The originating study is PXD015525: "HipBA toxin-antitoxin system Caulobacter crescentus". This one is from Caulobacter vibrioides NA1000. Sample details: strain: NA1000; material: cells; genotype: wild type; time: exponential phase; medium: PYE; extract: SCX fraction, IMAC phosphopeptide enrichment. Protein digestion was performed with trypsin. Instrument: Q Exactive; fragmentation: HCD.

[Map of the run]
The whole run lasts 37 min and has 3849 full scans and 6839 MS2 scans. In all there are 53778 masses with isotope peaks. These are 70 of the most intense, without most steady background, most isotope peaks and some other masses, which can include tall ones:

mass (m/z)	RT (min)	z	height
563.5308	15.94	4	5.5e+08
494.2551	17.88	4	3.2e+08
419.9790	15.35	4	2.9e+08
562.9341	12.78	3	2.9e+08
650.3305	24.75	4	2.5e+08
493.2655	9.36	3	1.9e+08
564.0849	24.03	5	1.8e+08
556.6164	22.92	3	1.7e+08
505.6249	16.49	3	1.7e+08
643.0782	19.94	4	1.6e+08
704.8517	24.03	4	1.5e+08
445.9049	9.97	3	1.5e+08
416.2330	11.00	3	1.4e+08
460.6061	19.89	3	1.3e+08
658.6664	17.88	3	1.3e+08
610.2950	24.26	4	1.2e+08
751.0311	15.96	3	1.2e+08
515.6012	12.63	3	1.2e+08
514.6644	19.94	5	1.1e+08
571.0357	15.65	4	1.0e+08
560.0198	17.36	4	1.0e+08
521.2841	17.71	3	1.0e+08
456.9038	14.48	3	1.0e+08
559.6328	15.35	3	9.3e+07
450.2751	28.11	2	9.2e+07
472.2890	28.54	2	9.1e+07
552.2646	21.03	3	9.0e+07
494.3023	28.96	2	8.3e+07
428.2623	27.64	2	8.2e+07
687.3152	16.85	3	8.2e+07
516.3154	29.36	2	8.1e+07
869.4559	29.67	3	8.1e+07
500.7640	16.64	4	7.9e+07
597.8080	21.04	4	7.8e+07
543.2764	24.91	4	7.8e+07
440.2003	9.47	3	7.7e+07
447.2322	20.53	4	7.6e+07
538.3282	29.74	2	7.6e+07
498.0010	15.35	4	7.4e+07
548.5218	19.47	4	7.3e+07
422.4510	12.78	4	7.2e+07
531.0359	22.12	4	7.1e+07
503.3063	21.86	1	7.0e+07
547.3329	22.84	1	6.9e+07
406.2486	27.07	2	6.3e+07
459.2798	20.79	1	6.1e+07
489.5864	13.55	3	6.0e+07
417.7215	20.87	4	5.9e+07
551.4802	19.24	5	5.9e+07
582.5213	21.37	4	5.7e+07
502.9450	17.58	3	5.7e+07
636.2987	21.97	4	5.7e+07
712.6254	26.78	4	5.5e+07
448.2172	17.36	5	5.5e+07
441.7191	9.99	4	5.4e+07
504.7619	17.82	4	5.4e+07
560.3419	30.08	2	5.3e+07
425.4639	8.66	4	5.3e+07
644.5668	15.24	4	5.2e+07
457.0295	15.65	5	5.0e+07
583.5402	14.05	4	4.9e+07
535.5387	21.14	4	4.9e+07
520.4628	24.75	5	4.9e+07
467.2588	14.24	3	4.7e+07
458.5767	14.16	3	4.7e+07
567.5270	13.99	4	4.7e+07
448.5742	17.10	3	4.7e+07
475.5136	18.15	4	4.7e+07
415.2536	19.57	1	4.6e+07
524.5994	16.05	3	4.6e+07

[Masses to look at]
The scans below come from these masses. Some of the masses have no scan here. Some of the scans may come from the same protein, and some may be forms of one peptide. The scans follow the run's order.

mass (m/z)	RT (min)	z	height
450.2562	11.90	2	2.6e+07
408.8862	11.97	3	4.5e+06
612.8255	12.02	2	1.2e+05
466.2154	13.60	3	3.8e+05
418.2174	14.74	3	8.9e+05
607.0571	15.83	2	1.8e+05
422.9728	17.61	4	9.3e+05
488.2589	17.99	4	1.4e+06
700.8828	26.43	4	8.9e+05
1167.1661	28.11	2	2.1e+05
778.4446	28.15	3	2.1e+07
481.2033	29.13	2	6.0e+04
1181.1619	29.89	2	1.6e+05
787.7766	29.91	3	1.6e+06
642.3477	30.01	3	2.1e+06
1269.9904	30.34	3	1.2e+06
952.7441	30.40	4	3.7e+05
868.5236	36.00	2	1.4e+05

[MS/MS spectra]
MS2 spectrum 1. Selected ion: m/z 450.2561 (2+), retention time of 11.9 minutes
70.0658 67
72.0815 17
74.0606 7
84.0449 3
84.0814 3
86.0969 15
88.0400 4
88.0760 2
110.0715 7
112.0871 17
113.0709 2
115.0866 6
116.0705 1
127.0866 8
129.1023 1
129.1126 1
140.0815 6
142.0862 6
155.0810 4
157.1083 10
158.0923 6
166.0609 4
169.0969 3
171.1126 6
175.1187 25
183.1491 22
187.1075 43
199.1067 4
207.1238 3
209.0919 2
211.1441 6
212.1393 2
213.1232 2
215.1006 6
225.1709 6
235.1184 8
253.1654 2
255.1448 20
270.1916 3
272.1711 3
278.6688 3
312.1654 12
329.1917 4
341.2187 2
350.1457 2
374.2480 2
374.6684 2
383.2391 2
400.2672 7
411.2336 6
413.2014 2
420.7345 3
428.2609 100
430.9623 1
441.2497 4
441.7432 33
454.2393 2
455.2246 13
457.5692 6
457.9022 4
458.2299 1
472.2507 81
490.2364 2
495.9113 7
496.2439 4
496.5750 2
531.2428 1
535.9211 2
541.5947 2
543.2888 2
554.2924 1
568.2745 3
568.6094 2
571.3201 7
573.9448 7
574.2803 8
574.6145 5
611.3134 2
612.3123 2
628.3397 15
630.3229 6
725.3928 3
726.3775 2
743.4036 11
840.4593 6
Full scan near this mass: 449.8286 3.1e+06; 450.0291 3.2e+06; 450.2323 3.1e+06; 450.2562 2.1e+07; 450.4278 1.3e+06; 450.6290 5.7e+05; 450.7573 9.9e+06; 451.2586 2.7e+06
Proposed peptide: RLSDVGPR
Confidence in the match: 99%
Ions assigned: y4 at 428.2609, b4 at 472.2507, imm P at 70.0658, int(DV-CO) at 187.1075, precursor-NH3++ at 441.7432, y1 at 175.1187, y2-NH3 at 255.1448, imm R-NH3 at 112.0871, imm V at 72.0815, b6 at 628.3397, imm L/I at 86.0969, b4-NH3 at 455.2246, y3-NH3 at 312.1654, y7 at 743.4036, y1-H2O at 157.1083, int(GP-CO) at 127.0866, b5 at 571.3201, y4-NH3 at 411.2336, int(DV) at 215.1006, y6 at 630.3229, y1-NH3 at 158.0923, precursor-H2O++ at 441.2497, y3 at 329.1917, int(GP) at 155.0810, imm D at 88.0400, y2 at 272.1711, b7 at 725.3928, b2 at 270.1916, b4-H2O at 454.2393, y6-H2O at 612.3123, b6-NH3 at 611.3134, y7-NH3 at 726.3775, y5 at 543.2888, b2-NH3 at 253.1654, a1 at 129.1126, b5-NH3 at 554.2924

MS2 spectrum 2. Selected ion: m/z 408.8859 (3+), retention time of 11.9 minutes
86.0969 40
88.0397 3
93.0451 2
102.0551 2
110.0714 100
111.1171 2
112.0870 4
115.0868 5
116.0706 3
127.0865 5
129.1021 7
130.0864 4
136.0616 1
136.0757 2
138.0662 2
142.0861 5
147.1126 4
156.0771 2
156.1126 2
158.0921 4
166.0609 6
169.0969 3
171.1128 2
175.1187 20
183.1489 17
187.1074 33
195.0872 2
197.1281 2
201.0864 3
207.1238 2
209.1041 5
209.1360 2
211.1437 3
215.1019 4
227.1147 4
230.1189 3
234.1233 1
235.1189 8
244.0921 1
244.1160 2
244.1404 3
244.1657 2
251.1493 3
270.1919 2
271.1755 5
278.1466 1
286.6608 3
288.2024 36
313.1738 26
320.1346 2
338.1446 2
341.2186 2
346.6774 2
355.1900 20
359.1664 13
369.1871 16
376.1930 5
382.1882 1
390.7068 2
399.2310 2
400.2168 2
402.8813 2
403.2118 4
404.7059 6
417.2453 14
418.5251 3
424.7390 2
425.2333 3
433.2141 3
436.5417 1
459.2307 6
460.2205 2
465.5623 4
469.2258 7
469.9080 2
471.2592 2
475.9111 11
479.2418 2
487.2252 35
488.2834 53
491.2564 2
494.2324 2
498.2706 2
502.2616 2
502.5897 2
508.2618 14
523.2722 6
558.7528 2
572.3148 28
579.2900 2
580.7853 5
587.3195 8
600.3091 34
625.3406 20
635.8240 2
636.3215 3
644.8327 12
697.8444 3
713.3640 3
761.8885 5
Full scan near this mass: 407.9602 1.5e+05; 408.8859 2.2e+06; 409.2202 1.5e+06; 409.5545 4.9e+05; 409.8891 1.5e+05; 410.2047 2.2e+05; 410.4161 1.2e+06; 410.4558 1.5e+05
Proposed peptide: SRDQIHAEIR
Confidence in the match: 99%
Ions assigned: imm H at 110.0714, y4 at 488.2834, imm L/I at 86.0969, y2 at 288.2024, b4 at 487.2252, b5 at 600.3091, a5 at 572.3148, y5++ at 313.1738, y1 at 175.1187, y5 at 625.3406, b6++ at 369.1871, y3 at 417.2453, b3 at 359.1664, b8++ at 469.2258, a4 at 459.2307, b7++ at 404.7059, y2-NH3 at 271.1755, int(HA) at 209.1041, precursor-NH3+++ at 403.2118, y1-NH3 at 158.0921, b2-NH3 at 227.1147, imm R-NH3 at 112.0870, y7-NH3++ at 425.2333, int(AE) at 201.0864, imm D at 88.0397, b2 at 244.1404, int(IH) at 251.1493, imm E at 102.0551, b4++ at 244.1160, y3-H2O at 399.2310, precursor-H2O+++ at 402.8813, b8-H2O++ at 460.2205, y7-H2O++ at 424.7390, y8++ at 491.2564, int(HAE-H2O) at 320.1346, int(DQIH) at 494.2324, int(HAE) at 338.1446, y2-H2O at 270.1919, y4-NH3 at 471.2592, y3-NH3 at 400.2168, int(DQ) at 244.0921

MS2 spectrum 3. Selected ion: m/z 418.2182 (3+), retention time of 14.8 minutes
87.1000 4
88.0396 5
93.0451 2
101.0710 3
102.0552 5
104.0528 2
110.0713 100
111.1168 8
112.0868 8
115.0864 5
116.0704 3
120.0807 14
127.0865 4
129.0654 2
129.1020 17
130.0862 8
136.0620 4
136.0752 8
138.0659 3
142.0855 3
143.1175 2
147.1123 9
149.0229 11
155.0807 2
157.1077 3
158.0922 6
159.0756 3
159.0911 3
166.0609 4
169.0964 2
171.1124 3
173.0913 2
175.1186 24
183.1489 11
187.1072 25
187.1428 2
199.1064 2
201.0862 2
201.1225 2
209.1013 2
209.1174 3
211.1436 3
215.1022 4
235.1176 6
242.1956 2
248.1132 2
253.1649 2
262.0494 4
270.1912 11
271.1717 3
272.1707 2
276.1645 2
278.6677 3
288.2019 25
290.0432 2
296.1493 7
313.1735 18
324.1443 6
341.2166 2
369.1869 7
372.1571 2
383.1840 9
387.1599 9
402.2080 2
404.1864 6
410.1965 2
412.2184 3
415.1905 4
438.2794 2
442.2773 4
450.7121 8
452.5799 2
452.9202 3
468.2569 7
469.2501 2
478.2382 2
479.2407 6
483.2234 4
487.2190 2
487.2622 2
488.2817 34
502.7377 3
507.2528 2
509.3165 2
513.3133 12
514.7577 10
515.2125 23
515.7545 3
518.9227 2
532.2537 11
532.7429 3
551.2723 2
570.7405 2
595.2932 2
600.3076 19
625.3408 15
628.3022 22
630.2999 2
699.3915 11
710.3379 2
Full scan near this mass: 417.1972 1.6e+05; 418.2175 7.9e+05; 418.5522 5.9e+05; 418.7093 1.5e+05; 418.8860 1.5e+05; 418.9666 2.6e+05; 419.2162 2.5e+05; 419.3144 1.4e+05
Compared with scan 2, the neutral mass is about 28.00 Da heavier. Recurring here: that scan's y1, y2, y4, y5 and y5++. Moved by the same mass, divided by the ion's charge: that scan's b3 to 387.1599, b5 to 628.3022, b6++ to 383.1840, b8++ to 483.2234.
Proposed peptide: (+27.99)-SRDQIHAEIR
Confidence in the match: 80%
Ions assigned: imm H at 110.0713, y4 at 488.2817, y2 at 288.2019, y1 at 175.1186, b5 at 628.3022, a5 at 600.3076, y5++ at 313.1735, y5 at 625.3408, y2-H2O at 270.1912, b3 at 387.1599, b6++ at 383.1840, imm R-NH3 at 112.0868, y1-NH3 at 158.0922, imm E at 102.0552, a1 at 88.0396, b8++ at 483.2234, y1-H2O at 157.1077, imm Q at 101.0710, int(AE) at 201.0862, int(HA) at 209.1013, int(AE-CO) at 173.0913

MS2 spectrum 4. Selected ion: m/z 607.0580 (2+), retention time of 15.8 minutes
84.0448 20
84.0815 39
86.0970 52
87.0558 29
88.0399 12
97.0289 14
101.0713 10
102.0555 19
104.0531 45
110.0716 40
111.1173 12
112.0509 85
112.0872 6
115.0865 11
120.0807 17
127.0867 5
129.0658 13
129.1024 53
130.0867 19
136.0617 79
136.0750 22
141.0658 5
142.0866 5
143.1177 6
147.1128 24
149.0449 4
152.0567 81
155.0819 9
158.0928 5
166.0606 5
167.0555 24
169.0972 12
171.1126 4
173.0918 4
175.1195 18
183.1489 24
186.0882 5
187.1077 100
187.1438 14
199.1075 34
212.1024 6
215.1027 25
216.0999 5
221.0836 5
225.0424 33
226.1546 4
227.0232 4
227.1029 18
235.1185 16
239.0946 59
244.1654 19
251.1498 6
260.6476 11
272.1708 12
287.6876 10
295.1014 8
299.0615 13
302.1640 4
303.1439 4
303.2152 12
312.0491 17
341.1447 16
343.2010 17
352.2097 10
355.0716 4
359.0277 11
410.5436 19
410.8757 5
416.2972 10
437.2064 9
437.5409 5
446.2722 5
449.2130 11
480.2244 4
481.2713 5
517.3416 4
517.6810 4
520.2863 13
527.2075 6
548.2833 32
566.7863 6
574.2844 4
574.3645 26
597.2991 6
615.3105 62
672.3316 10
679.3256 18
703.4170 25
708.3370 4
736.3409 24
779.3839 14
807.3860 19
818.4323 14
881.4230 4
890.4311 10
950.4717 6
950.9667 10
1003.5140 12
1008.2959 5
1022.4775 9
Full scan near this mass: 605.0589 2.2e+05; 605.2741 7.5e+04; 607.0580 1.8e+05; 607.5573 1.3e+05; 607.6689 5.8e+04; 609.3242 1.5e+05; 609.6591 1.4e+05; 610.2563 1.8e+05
Proposed peptide: unidentified

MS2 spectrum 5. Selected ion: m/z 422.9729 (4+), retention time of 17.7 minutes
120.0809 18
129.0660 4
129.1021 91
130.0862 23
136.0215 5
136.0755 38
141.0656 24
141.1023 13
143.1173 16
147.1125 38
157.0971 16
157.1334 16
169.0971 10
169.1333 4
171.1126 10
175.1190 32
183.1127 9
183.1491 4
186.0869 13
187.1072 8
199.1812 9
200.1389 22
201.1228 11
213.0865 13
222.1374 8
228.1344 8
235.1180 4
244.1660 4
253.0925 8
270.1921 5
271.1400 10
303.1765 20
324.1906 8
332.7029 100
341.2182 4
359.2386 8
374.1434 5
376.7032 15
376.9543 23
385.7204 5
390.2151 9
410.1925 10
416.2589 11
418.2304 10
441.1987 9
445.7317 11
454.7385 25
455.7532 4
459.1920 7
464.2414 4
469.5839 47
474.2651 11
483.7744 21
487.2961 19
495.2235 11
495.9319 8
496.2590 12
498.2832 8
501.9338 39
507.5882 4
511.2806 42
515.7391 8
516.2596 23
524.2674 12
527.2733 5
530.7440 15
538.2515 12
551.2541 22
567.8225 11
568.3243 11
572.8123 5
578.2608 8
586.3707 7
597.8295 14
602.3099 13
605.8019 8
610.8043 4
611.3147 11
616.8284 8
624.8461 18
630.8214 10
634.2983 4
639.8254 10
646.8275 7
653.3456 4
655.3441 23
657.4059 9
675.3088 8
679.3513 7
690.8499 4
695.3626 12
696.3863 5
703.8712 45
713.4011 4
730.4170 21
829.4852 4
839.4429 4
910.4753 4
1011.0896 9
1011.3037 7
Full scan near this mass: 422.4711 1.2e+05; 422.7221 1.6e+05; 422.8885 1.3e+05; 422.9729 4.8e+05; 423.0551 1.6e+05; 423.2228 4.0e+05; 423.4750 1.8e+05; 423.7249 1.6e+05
Proposed peptide: GGAPPDIDHVGRELQK
Confidence in the match: 99%
Ions assigned: y1-H2O at 129.1021, y12+++ at 469.5839, y12++ at 703.8712, y13+++ at 501.9338, y1 at 147.1125, y11++ at 655.3441, y1-NH3 at 130.0862, y13++++ iso1 at 376.9543, y6 at 730.4170, y8++ at 483.7744, y13++++ at 376.7032, y10++ at 597.8295, b3 at 186.0869, y12-NH3++ at 695.3626, int(PPDID) at 538.2515, b6 at 495.2235, int(PDID) at 441.1987, int(PPDIDH) at 675.3088, y11-NH3++ at 646.8275, y7 at 829.4852

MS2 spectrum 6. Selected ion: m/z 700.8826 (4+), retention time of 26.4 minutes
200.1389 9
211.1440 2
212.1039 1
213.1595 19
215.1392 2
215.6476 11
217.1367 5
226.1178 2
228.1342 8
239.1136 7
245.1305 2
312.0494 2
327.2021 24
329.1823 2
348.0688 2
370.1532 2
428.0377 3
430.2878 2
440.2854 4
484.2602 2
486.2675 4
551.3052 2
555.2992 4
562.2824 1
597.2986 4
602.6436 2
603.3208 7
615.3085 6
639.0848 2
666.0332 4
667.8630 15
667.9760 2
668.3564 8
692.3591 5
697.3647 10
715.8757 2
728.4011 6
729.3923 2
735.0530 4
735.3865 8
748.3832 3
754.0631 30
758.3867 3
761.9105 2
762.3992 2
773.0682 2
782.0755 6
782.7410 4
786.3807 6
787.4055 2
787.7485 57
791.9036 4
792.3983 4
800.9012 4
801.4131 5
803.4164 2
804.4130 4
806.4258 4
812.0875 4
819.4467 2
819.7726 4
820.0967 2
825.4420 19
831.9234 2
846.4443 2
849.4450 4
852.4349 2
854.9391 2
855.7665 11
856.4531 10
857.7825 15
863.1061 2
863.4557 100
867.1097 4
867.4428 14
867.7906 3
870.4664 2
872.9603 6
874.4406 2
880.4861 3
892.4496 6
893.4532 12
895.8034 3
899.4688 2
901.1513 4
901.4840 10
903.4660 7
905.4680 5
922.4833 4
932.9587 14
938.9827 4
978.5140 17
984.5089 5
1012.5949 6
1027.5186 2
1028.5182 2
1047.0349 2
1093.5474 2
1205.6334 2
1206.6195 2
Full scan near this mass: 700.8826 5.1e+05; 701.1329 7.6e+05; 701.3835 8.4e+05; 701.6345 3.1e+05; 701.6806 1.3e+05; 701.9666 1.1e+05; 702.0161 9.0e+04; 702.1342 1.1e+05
Proposed peptide: VINLTGLGRAPTSADSALFLSNGDVRR
Confidence in the match: 99%
Ions assigned: y25+++ at 863.4557, y23+++ at 787.7485, y22+++ at 754.0631, b3 at 327.2021, b2 at 213.1595, y24+++ at 825.4420, y12++ at 667.8630, y3++ at 215.6476, y20+++ at 697.3647, y26+++ iso1 at 901.4840, int(IN-CO) at 200.1389, int(IN) at 228.1342, y21+++ iso1 at 735.3865, y17++ at 903.4660, y7-NH3 at 786.3807, y18++ at 938.9827, y15++ at 804.4130, y21+++ at 735.0530, y26+++ at 901.1513, b4 at 440.2854, int(LT) at 215.1392, y17+++ at 602.6436, y8-NH3 at 899.4688, y7 at 803.4164, y3 at 430.2878, int(NLT) at 329.1823, y16++ at 854.9391

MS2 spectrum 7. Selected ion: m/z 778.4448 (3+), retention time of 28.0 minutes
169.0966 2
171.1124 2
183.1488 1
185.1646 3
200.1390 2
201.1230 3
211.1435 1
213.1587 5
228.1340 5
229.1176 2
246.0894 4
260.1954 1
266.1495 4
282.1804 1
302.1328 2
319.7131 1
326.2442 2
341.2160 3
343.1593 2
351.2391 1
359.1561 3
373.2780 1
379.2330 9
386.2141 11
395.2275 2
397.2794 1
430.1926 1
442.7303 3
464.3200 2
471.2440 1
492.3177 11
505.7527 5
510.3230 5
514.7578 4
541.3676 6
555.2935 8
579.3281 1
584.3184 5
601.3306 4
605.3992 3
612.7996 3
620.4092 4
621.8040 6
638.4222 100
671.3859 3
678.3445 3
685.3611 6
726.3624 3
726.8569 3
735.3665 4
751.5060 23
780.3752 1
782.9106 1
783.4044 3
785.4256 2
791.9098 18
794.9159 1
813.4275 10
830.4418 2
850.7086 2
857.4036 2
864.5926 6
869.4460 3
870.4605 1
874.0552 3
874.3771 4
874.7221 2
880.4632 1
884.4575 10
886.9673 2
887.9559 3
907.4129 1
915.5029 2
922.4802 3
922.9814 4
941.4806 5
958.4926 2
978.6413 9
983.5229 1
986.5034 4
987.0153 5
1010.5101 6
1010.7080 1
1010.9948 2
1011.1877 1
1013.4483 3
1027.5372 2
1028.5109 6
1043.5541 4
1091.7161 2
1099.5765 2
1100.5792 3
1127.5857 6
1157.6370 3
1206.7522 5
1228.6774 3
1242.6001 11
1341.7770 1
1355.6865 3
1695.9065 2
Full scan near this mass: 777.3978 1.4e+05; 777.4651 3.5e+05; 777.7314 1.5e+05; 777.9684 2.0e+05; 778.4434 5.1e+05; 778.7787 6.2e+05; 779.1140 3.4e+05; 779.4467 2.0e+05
Proposed peptide: RQTPTTQAGSVDLNLIPPALIK
Confidence in the match: 99%
Ions assigned: y6 at 638.4222, y7 at 751.5060, b15++ at 791.9098, int(PPALI) at 492.3177, b3 at 386.2141, b12 at 1242.6001, b8 at 884.4575, b7 at 813.4275, y9 at 978.6413, int(IPPA) at 379.2330, b11-H2O++ at 555.2935, b12++ at 621.8040, b10 at 1028.5109, b10-H2O at 1010.5101, b6 at 685.3611, b11 at 1127.5857, y8 at 864.5926, y5 at 541.3676, b5 at 584.3184, b10-H2O++ at 505.7527, int(LN) at 228.1340, b9 at 941.4806, y11 at 1206.7522, b14++ at 735.3665, int(PPA) at 266.1495, b10++ at 514.7578, int(GSVD) at 359.1561, b12-H2O++ at 612.7996, b14-NH3++ at 726.8569, b15-NH3++ at 783.4044, b13 at 1355.6865, int(DL-CO) at 201.1230, b13++ at 678.3445, int(LNL) at 341.2160, a11 iso1 at 1100.5792, b8++ at 442.7303, b14-H2O++ at 726.3624, a11 at 1099.5765, a7 at 785.4256, int(SVD) at 302.1328, y10 at 1091.7161, b16 at 1695.9065, int(LN-CO) at 200.1390, int(DLN) at 343.1593, int(PA) at 169.0966, int(DL) at 229.1176, int(PAL) at 282.1804, y3 at 373.2780, y2 at 260.1954, b9++ at 471.2440, int(IP-CO) at 183.1488, b15-H2O++ at 782.9106, int(IP) at 211.1435, y6++ at 319.7131
Likely also present: VLIALQYIHGIGQK (2+, m/z 776.96): b2 at 213.1587, b3 at 326.2442, b4 at 397.2794, y8 at 915.5029, y9 at 1043.5541

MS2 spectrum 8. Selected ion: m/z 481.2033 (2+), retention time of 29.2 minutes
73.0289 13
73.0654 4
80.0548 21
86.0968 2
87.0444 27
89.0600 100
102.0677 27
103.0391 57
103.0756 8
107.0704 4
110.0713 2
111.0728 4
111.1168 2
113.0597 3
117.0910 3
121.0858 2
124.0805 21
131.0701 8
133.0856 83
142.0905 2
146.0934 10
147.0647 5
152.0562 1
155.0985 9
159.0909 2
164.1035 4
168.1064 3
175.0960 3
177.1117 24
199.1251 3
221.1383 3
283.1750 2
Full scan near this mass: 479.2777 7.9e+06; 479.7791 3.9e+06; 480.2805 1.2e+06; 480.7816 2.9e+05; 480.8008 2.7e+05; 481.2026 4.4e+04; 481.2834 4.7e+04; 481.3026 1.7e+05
Proposed peptide: no peptide assigned

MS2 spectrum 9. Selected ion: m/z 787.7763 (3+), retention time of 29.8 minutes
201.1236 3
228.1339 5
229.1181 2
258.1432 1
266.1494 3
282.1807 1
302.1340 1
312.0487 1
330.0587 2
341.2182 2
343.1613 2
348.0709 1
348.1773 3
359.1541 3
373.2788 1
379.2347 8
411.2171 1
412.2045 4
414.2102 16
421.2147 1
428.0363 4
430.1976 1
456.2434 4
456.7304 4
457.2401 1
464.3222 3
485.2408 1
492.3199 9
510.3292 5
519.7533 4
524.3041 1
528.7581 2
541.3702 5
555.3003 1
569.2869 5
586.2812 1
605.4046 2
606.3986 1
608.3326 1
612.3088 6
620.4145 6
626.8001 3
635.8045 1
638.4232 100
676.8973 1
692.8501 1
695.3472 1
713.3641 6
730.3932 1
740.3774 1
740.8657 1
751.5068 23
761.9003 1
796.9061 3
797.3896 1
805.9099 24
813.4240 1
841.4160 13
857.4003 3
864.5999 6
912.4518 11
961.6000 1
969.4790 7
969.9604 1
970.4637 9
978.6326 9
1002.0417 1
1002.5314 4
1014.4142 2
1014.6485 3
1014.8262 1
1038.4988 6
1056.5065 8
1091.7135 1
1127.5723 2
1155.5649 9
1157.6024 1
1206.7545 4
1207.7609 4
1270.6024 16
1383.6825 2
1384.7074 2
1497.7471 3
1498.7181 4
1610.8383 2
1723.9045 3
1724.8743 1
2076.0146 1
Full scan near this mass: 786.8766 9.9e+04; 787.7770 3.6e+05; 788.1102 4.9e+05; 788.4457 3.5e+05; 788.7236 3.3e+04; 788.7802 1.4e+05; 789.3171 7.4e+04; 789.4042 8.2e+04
Relative to scan 7, this peptide measures about 27.99 Da heavier. The peaks in common include scan 7's y3, y5, y6, y7, y8, y9, y10 and y11. Moved by the same mass: that scan's b3 to 414.2102, b5 to 612.3088, b6 to 713.3641, b7 to 841.4160, b8 to 912.4518.
Proposed peptide: (+27.99)-RQTPTTQAGSVDLNLIPPALIK
Confidence in the match: 65%
Alternative assignments: RQT(+27.99)PTTQAGSVDLNLIPPALIK (10%)
Ions assigned for the first candidate: y6 at 638.4232, b15++ at 805.9099, y7 at 751.5068, b12 at 1270.6024, b3 at 414.2102, b7 at 841.4160, b8 at 912.4518, y9 at 978.6326, int(PPALI) at 492.3199, b11 at 1155.5649, int(IPPA) at 379.2347, b10 at 1056.5065, b9 at 969.4790, b10-H2O at 1038.4988, b6 at 713.3641, y8 at 864.5999, b5 at 612.3088, b11-H2O++ at 569.2869, int(LN) at 228.1339, y5 at 541.3702, b10-H2O++ at 519.7533, y11 iso1 at 1207.7609, b8++ at 456.7304, int(DLNL) at 456.2434, b7-H2O++ at 412.2045, y11 at 1206.7545, b14 at 1497.7471, b15-H2O++ at 796.9061, b16 at 1723.9045, int(PPA) at 266.1494, b12-H2O++ at 626.8001, int(GSVD) at 359.1541, int(DL-CO) at 201.1236, b6-H2O++ at 348.1773, int(DLN) at 343.1613, b10++ at 528.7581, b13 at 1383.6825, a11 at 1127.5723, int(LNL) at 341.2182, int(DL) at 229.1181, b7++ at 421.2147, b12++ at 635.8045, y10 at 1091.7135, int(PAL) at 282.1807, y3 at 373.2788, b15-NH3++ at 797.3896, y9-NH3 at 961.6000, a7 at 813.4240, int(SVD) at 302.1340, b9++ at 485.2408, b6-H2O at 695.3472

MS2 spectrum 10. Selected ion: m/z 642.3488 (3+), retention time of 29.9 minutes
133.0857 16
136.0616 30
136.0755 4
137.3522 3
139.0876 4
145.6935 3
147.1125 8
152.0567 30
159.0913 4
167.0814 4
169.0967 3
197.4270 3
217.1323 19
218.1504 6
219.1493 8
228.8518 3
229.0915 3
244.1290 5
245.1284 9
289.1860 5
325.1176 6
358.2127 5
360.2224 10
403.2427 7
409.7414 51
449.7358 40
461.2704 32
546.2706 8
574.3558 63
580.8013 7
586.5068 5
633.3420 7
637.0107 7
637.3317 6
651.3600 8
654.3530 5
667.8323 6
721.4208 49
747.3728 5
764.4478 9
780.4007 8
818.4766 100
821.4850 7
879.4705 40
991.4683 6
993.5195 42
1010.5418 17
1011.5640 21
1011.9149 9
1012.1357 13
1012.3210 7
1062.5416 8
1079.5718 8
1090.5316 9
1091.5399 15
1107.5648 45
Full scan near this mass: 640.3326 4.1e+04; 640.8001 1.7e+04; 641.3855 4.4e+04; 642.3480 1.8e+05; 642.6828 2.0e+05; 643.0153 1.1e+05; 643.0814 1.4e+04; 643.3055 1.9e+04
Proposed peptide: VFRFTLDNNPFLTAAAK
Confidence in the match: 99%
Ions assigned: y8 at 818.4766, y6 at 574.3558, y8++ at 409.7414, y7 at 721.4208, b9 at 1107.5648, b8 at 993.5195, b7 at 879.4705, y5 at 461.2704, int(PF-CO) at 217.1323, y4 at 360.2224, int(PF) at 245.1284, b6 at 764.4478, b9-NH3 at 1090.5316, b5 at 651.3600, a2 at 219.1493, y1 at 147.1125, b3 at 403.2427, b5-H2O at 633.3420, b11-NH3++ at 667.8323, y2 at 218.1504, int(PFL) at 358.2127, y3 at 289.1860, int(TAA) at 244.1290, int(NN) at 229.0915

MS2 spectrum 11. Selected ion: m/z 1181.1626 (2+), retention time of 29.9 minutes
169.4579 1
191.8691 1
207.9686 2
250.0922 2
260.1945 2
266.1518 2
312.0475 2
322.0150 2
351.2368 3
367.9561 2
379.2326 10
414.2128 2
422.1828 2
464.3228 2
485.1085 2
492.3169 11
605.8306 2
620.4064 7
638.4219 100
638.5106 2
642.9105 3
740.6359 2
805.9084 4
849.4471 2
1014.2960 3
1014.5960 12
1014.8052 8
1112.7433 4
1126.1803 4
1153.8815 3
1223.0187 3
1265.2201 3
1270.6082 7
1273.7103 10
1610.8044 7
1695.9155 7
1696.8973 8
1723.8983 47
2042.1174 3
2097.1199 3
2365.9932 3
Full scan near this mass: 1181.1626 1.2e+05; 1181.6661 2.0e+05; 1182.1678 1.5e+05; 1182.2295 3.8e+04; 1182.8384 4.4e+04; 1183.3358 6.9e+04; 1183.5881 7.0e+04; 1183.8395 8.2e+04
Proposed peptide: (+27.99)-RQTPTTQAGSVDLNLIPPALIK
Confidence in the match: 35%
Ions assigned: y6 at 638.4219, b16 at 1723.8983, int(PPALI) at 492.3169, int(IPPA) at 379.2326, b12 at 1270.6082, b15 at 1610.8044, b15++ at 805.9084, b3 at 414.2128, y2 at 260.1945, int(PPA) at 266.1518

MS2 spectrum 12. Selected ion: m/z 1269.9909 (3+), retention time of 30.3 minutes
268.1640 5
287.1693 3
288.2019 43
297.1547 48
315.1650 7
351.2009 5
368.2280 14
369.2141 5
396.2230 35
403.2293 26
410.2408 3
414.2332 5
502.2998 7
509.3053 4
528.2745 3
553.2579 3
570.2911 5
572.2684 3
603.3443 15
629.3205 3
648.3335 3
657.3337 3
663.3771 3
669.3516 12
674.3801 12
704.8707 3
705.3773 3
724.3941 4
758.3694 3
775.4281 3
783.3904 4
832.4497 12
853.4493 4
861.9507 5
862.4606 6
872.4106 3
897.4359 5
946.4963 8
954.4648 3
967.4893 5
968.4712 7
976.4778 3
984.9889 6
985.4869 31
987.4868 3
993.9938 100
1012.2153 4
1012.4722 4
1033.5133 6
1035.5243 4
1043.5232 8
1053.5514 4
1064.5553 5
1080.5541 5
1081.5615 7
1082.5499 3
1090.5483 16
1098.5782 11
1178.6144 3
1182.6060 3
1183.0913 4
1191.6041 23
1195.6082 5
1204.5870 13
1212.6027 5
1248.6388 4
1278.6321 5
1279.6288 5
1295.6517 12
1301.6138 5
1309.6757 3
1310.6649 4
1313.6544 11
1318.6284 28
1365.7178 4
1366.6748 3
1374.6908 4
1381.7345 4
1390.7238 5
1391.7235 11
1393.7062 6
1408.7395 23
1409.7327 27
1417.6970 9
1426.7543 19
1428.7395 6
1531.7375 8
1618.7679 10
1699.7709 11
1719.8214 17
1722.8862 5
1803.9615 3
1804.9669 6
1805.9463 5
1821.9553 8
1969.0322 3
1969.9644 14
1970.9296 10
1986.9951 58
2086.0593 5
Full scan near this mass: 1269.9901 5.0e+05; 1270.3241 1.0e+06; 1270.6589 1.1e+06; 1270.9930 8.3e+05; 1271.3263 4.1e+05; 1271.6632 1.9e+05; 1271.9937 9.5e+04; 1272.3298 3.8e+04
Proposed peptide: ASGVVNTENLLNTLPQAVPGITSNVNNGSNGTATVDLR
Confidence in the match: 99%
Ions assigned: y20++ at 993.9938, y20 at 1986.9951, b4-H2O at 297.1547, y2 at 288.2019, b5-H2O at 396.2230, b10 at 985.4869, y13 at 1318.6284, b14-NH3 at 1409.7327, y3 at 403.2293, b14-H2O at 1408.7395, y24++ at 1191.6041, b14 at 1426.7543, y17 at 1719.8214, y11 at 1090.5483, y5 at 603.3443, y20-NH3 at 1969.9644, y12 at 1204.5870, y8 at 832.4497, y6 at 674.3801, b13-H2O at 1295.6517, b11 at 1098.5782, b13 at 1313.6544, y16 at 1618.7679, y14 at 1417.6970, y9 at 946.4963, y15 at 1531.7375, y21++ at 1043.5232, b18 at 1821.9553, y4 at 502.2998, b4 at 315.1650, b10-NH3 at 968.4712, b11-NH3 at 1081.5615, y20-H2O++ at 984.9889, b18-NH3 at 1804.9669, y10 at 1033.5133, b11-H2O at 1080.5541, b5 at 414.2332, b12 at 1212.6027, y13-NH3 at 1301.6138, int(PGIT) at 369.2141, b10-H2O at 967.4893, int(AVP) at 268.1640, b12-NH3 at 1195.6082, b17 at 1722.8862, y21 at 2086.0593, y24-NH3++ at 1183.0913, y7 at 775.4281, b9 at 872.4106, b6 at 528.2745, b8 at 758.3694, y24-H2O++ at 1182.6060, int(LPQA) at 410.2408, b18-H2O at 1803.9615, b7 at 629.3205, a4 at 287.1693

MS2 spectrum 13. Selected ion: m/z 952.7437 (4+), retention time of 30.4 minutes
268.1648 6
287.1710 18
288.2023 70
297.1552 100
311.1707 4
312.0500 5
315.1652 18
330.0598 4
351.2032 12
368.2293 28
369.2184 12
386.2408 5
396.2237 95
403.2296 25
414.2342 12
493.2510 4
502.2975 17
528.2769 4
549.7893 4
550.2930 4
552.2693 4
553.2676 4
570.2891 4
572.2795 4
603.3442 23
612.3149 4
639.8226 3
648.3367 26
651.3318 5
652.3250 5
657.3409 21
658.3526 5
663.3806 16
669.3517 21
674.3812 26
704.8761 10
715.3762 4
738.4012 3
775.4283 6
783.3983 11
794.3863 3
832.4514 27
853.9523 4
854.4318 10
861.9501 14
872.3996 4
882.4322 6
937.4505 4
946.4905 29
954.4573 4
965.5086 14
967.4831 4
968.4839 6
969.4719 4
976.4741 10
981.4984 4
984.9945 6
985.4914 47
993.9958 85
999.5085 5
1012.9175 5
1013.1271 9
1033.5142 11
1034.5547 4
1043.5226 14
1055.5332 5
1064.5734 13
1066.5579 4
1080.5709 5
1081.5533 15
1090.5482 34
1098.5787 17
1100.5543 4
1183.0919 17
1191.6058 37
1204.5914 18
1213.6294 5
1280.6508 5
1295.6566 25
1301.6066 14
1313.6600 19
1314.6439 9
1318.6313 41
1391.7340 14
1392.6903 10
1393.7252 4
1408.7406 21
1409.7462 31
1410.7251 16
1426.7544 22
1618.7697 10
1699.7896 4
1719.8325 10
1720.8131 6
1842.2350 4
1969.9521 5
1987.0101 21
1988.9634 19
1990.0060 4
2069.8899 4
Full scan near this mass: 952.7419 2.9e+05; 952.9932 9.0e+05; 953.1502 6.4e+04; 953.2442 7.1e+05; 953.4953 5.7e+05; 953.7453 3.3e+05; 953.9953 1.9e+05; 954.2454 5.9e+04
Same neutral mass as scan 12, at another charge and at about the same time. Recurring here: scan 12's y11, y12, y13, y16, y17, y20++, y21++ and y24++.
Proposed peptide: ASGVVNTENLLNTLPQAVPGITSNVNNGSNGTATVDLR
Confidence in the match: 99%
Ions assigned: b4-H2O at 297.1552, b5-H2O at 396.2237, y20++ at 993.9958, y2 at 288.2023, b10 at 985.4914, y13 at 1318.6313, y24++ at 1191.6058, y11 at 1090.5482, b14-H2O iso1 at 1409.7462, y9 at 946.4905, y8 at 832.4514, y6 at 674.3812, b13-H2O at 1295.6566, y3 at 403.2296, y5 at 603.3442, b14 at 1426.7544, b14-H2O at 1408.7406, b13 at 1313.6600, y12 at 1204.5914, b4 at 315.1652, a4 at 287.1710, y24-NH3++ at 1183.0919, y4 at 502.2975, b11 at 1098.5787, b11-NH3 at 1081.5533, y13-NH3 at 1301.6066, y21++ at 1043.5226, b5 at 414.2342, y10 at 1033.5142, y16 at 1618.7697, y17 at 1719.8325, y7 at 775.4283, y20-H2O++ at 984.9945, int(AVP) at 268.1648, b11-H2O at 1080.5709, a5 at 386.2408, y20-NH3 at 1969.9521, int(PQAVPG) at 550.2930, int(PGITSN) at 570.2891, b10-H2O at 967.4831, b6 at 528.2769, b9 at 872.3996

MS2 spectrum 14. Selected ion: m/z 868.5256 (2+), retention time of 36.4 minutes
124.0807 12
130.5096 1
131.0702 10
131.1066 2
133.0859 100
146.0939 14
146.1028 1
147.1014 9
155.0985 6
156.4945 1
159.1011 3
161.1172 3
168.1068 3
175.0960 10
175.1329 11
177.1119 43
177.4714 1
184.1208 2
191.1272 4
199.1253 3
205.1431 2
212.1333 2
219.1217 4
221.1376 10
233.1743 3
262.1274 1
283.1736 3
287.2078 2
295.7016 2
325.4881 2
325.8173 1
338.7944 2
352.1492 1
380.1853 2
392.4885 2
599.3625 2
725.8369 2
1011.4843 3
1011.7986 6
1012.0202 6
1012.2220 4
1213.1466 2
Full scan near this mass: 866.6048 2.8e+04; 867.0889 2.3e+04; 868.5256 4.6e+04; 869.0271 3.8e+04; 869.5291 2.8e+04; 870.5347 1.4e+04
Proposed peptide: unknown

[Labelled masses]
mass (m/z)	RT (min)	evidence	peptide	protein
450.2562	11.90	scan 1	RLSDVGPR	TonB-dependent receptor (A0A0H3CBS1)
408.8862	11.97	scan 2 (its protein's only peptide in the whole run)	SRDQIHAEIR	UrcA family protein (A0A0H3IA78) (rests on one peptide)
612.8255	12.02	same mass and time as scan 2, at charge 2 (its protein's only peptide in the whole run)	SRDQIHAEIR	UrcA family protein (A0A0H3IA78) (rests on one peptide)
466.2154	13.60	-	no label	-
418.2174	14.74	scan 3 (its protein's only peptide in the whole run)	(+27.99)-SRDQIHAEIR (uncertain)	UrcA family protein (A0A0H3IA78), if the peptide is right (rests on one peptide)
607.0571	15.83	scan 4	no label	-
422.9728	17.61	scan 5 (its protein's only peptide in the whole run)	GGAPPDIDHVGRELQK	Tat pathway signal protein (A0A0H3C433) (rests on one peptide)
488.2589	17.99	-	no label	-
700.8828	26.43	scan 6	VINLTGLGRAPTSADSALFLSNGDVRR	TonB-dependent receptor (A0A0H3CBS1)
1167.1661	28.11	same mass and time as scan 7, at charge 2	RQTPTTQAGSVDLNLIPPALIK	TonB-dependent receptor (A0A0H3CBS1)
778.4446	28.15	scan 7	RQTPTTQAGSVDLNLIPPALIK	TonB-dependent receptor (A0A0H3CBS1)
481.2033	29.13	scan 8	no label	-
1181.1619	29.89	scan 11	(+27.99)-RQTPTTQAGSVDLNLIPPALIK (only a guess)	TonB-dependent receptor (A0A0H3CBS1), if the peptide is right
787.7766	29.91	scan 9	(+27.99)-RQTPTTQAGSVDLNLIPPALIK (uncertain)	TonB-dependent receptor (A0A0H3CBS1), if the peptide is right
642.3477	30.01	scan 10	VFRFTLDNNPFLTAAAK	TonB-dependent receptor (A0A0H3CBS1)
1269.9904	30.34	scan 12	ASGVVNTENLLNTLPQAVPGITSNVNNGSNGTATVDLR	TonB-dependent receptor (A0A0H3CBS1)
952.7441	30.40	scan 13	ASGVVNTENLLNTLPQAVPGITSNVNNGSNGTATVDLR	TonB-dependent receptor (A0A0H3CBS1)
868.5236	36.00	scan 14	no label	-

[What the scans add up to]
- Scans 1, 6, 7, 10, 12 and 13: 5 peptides of TonB-dependent receptor (CCNA_02910, A0A0H3CBS1). These scans cover residues 69-106, 121-142, 264-290, 353-369 and 415-422 of its 979 residues. Scans 9 and 11 may belong here too.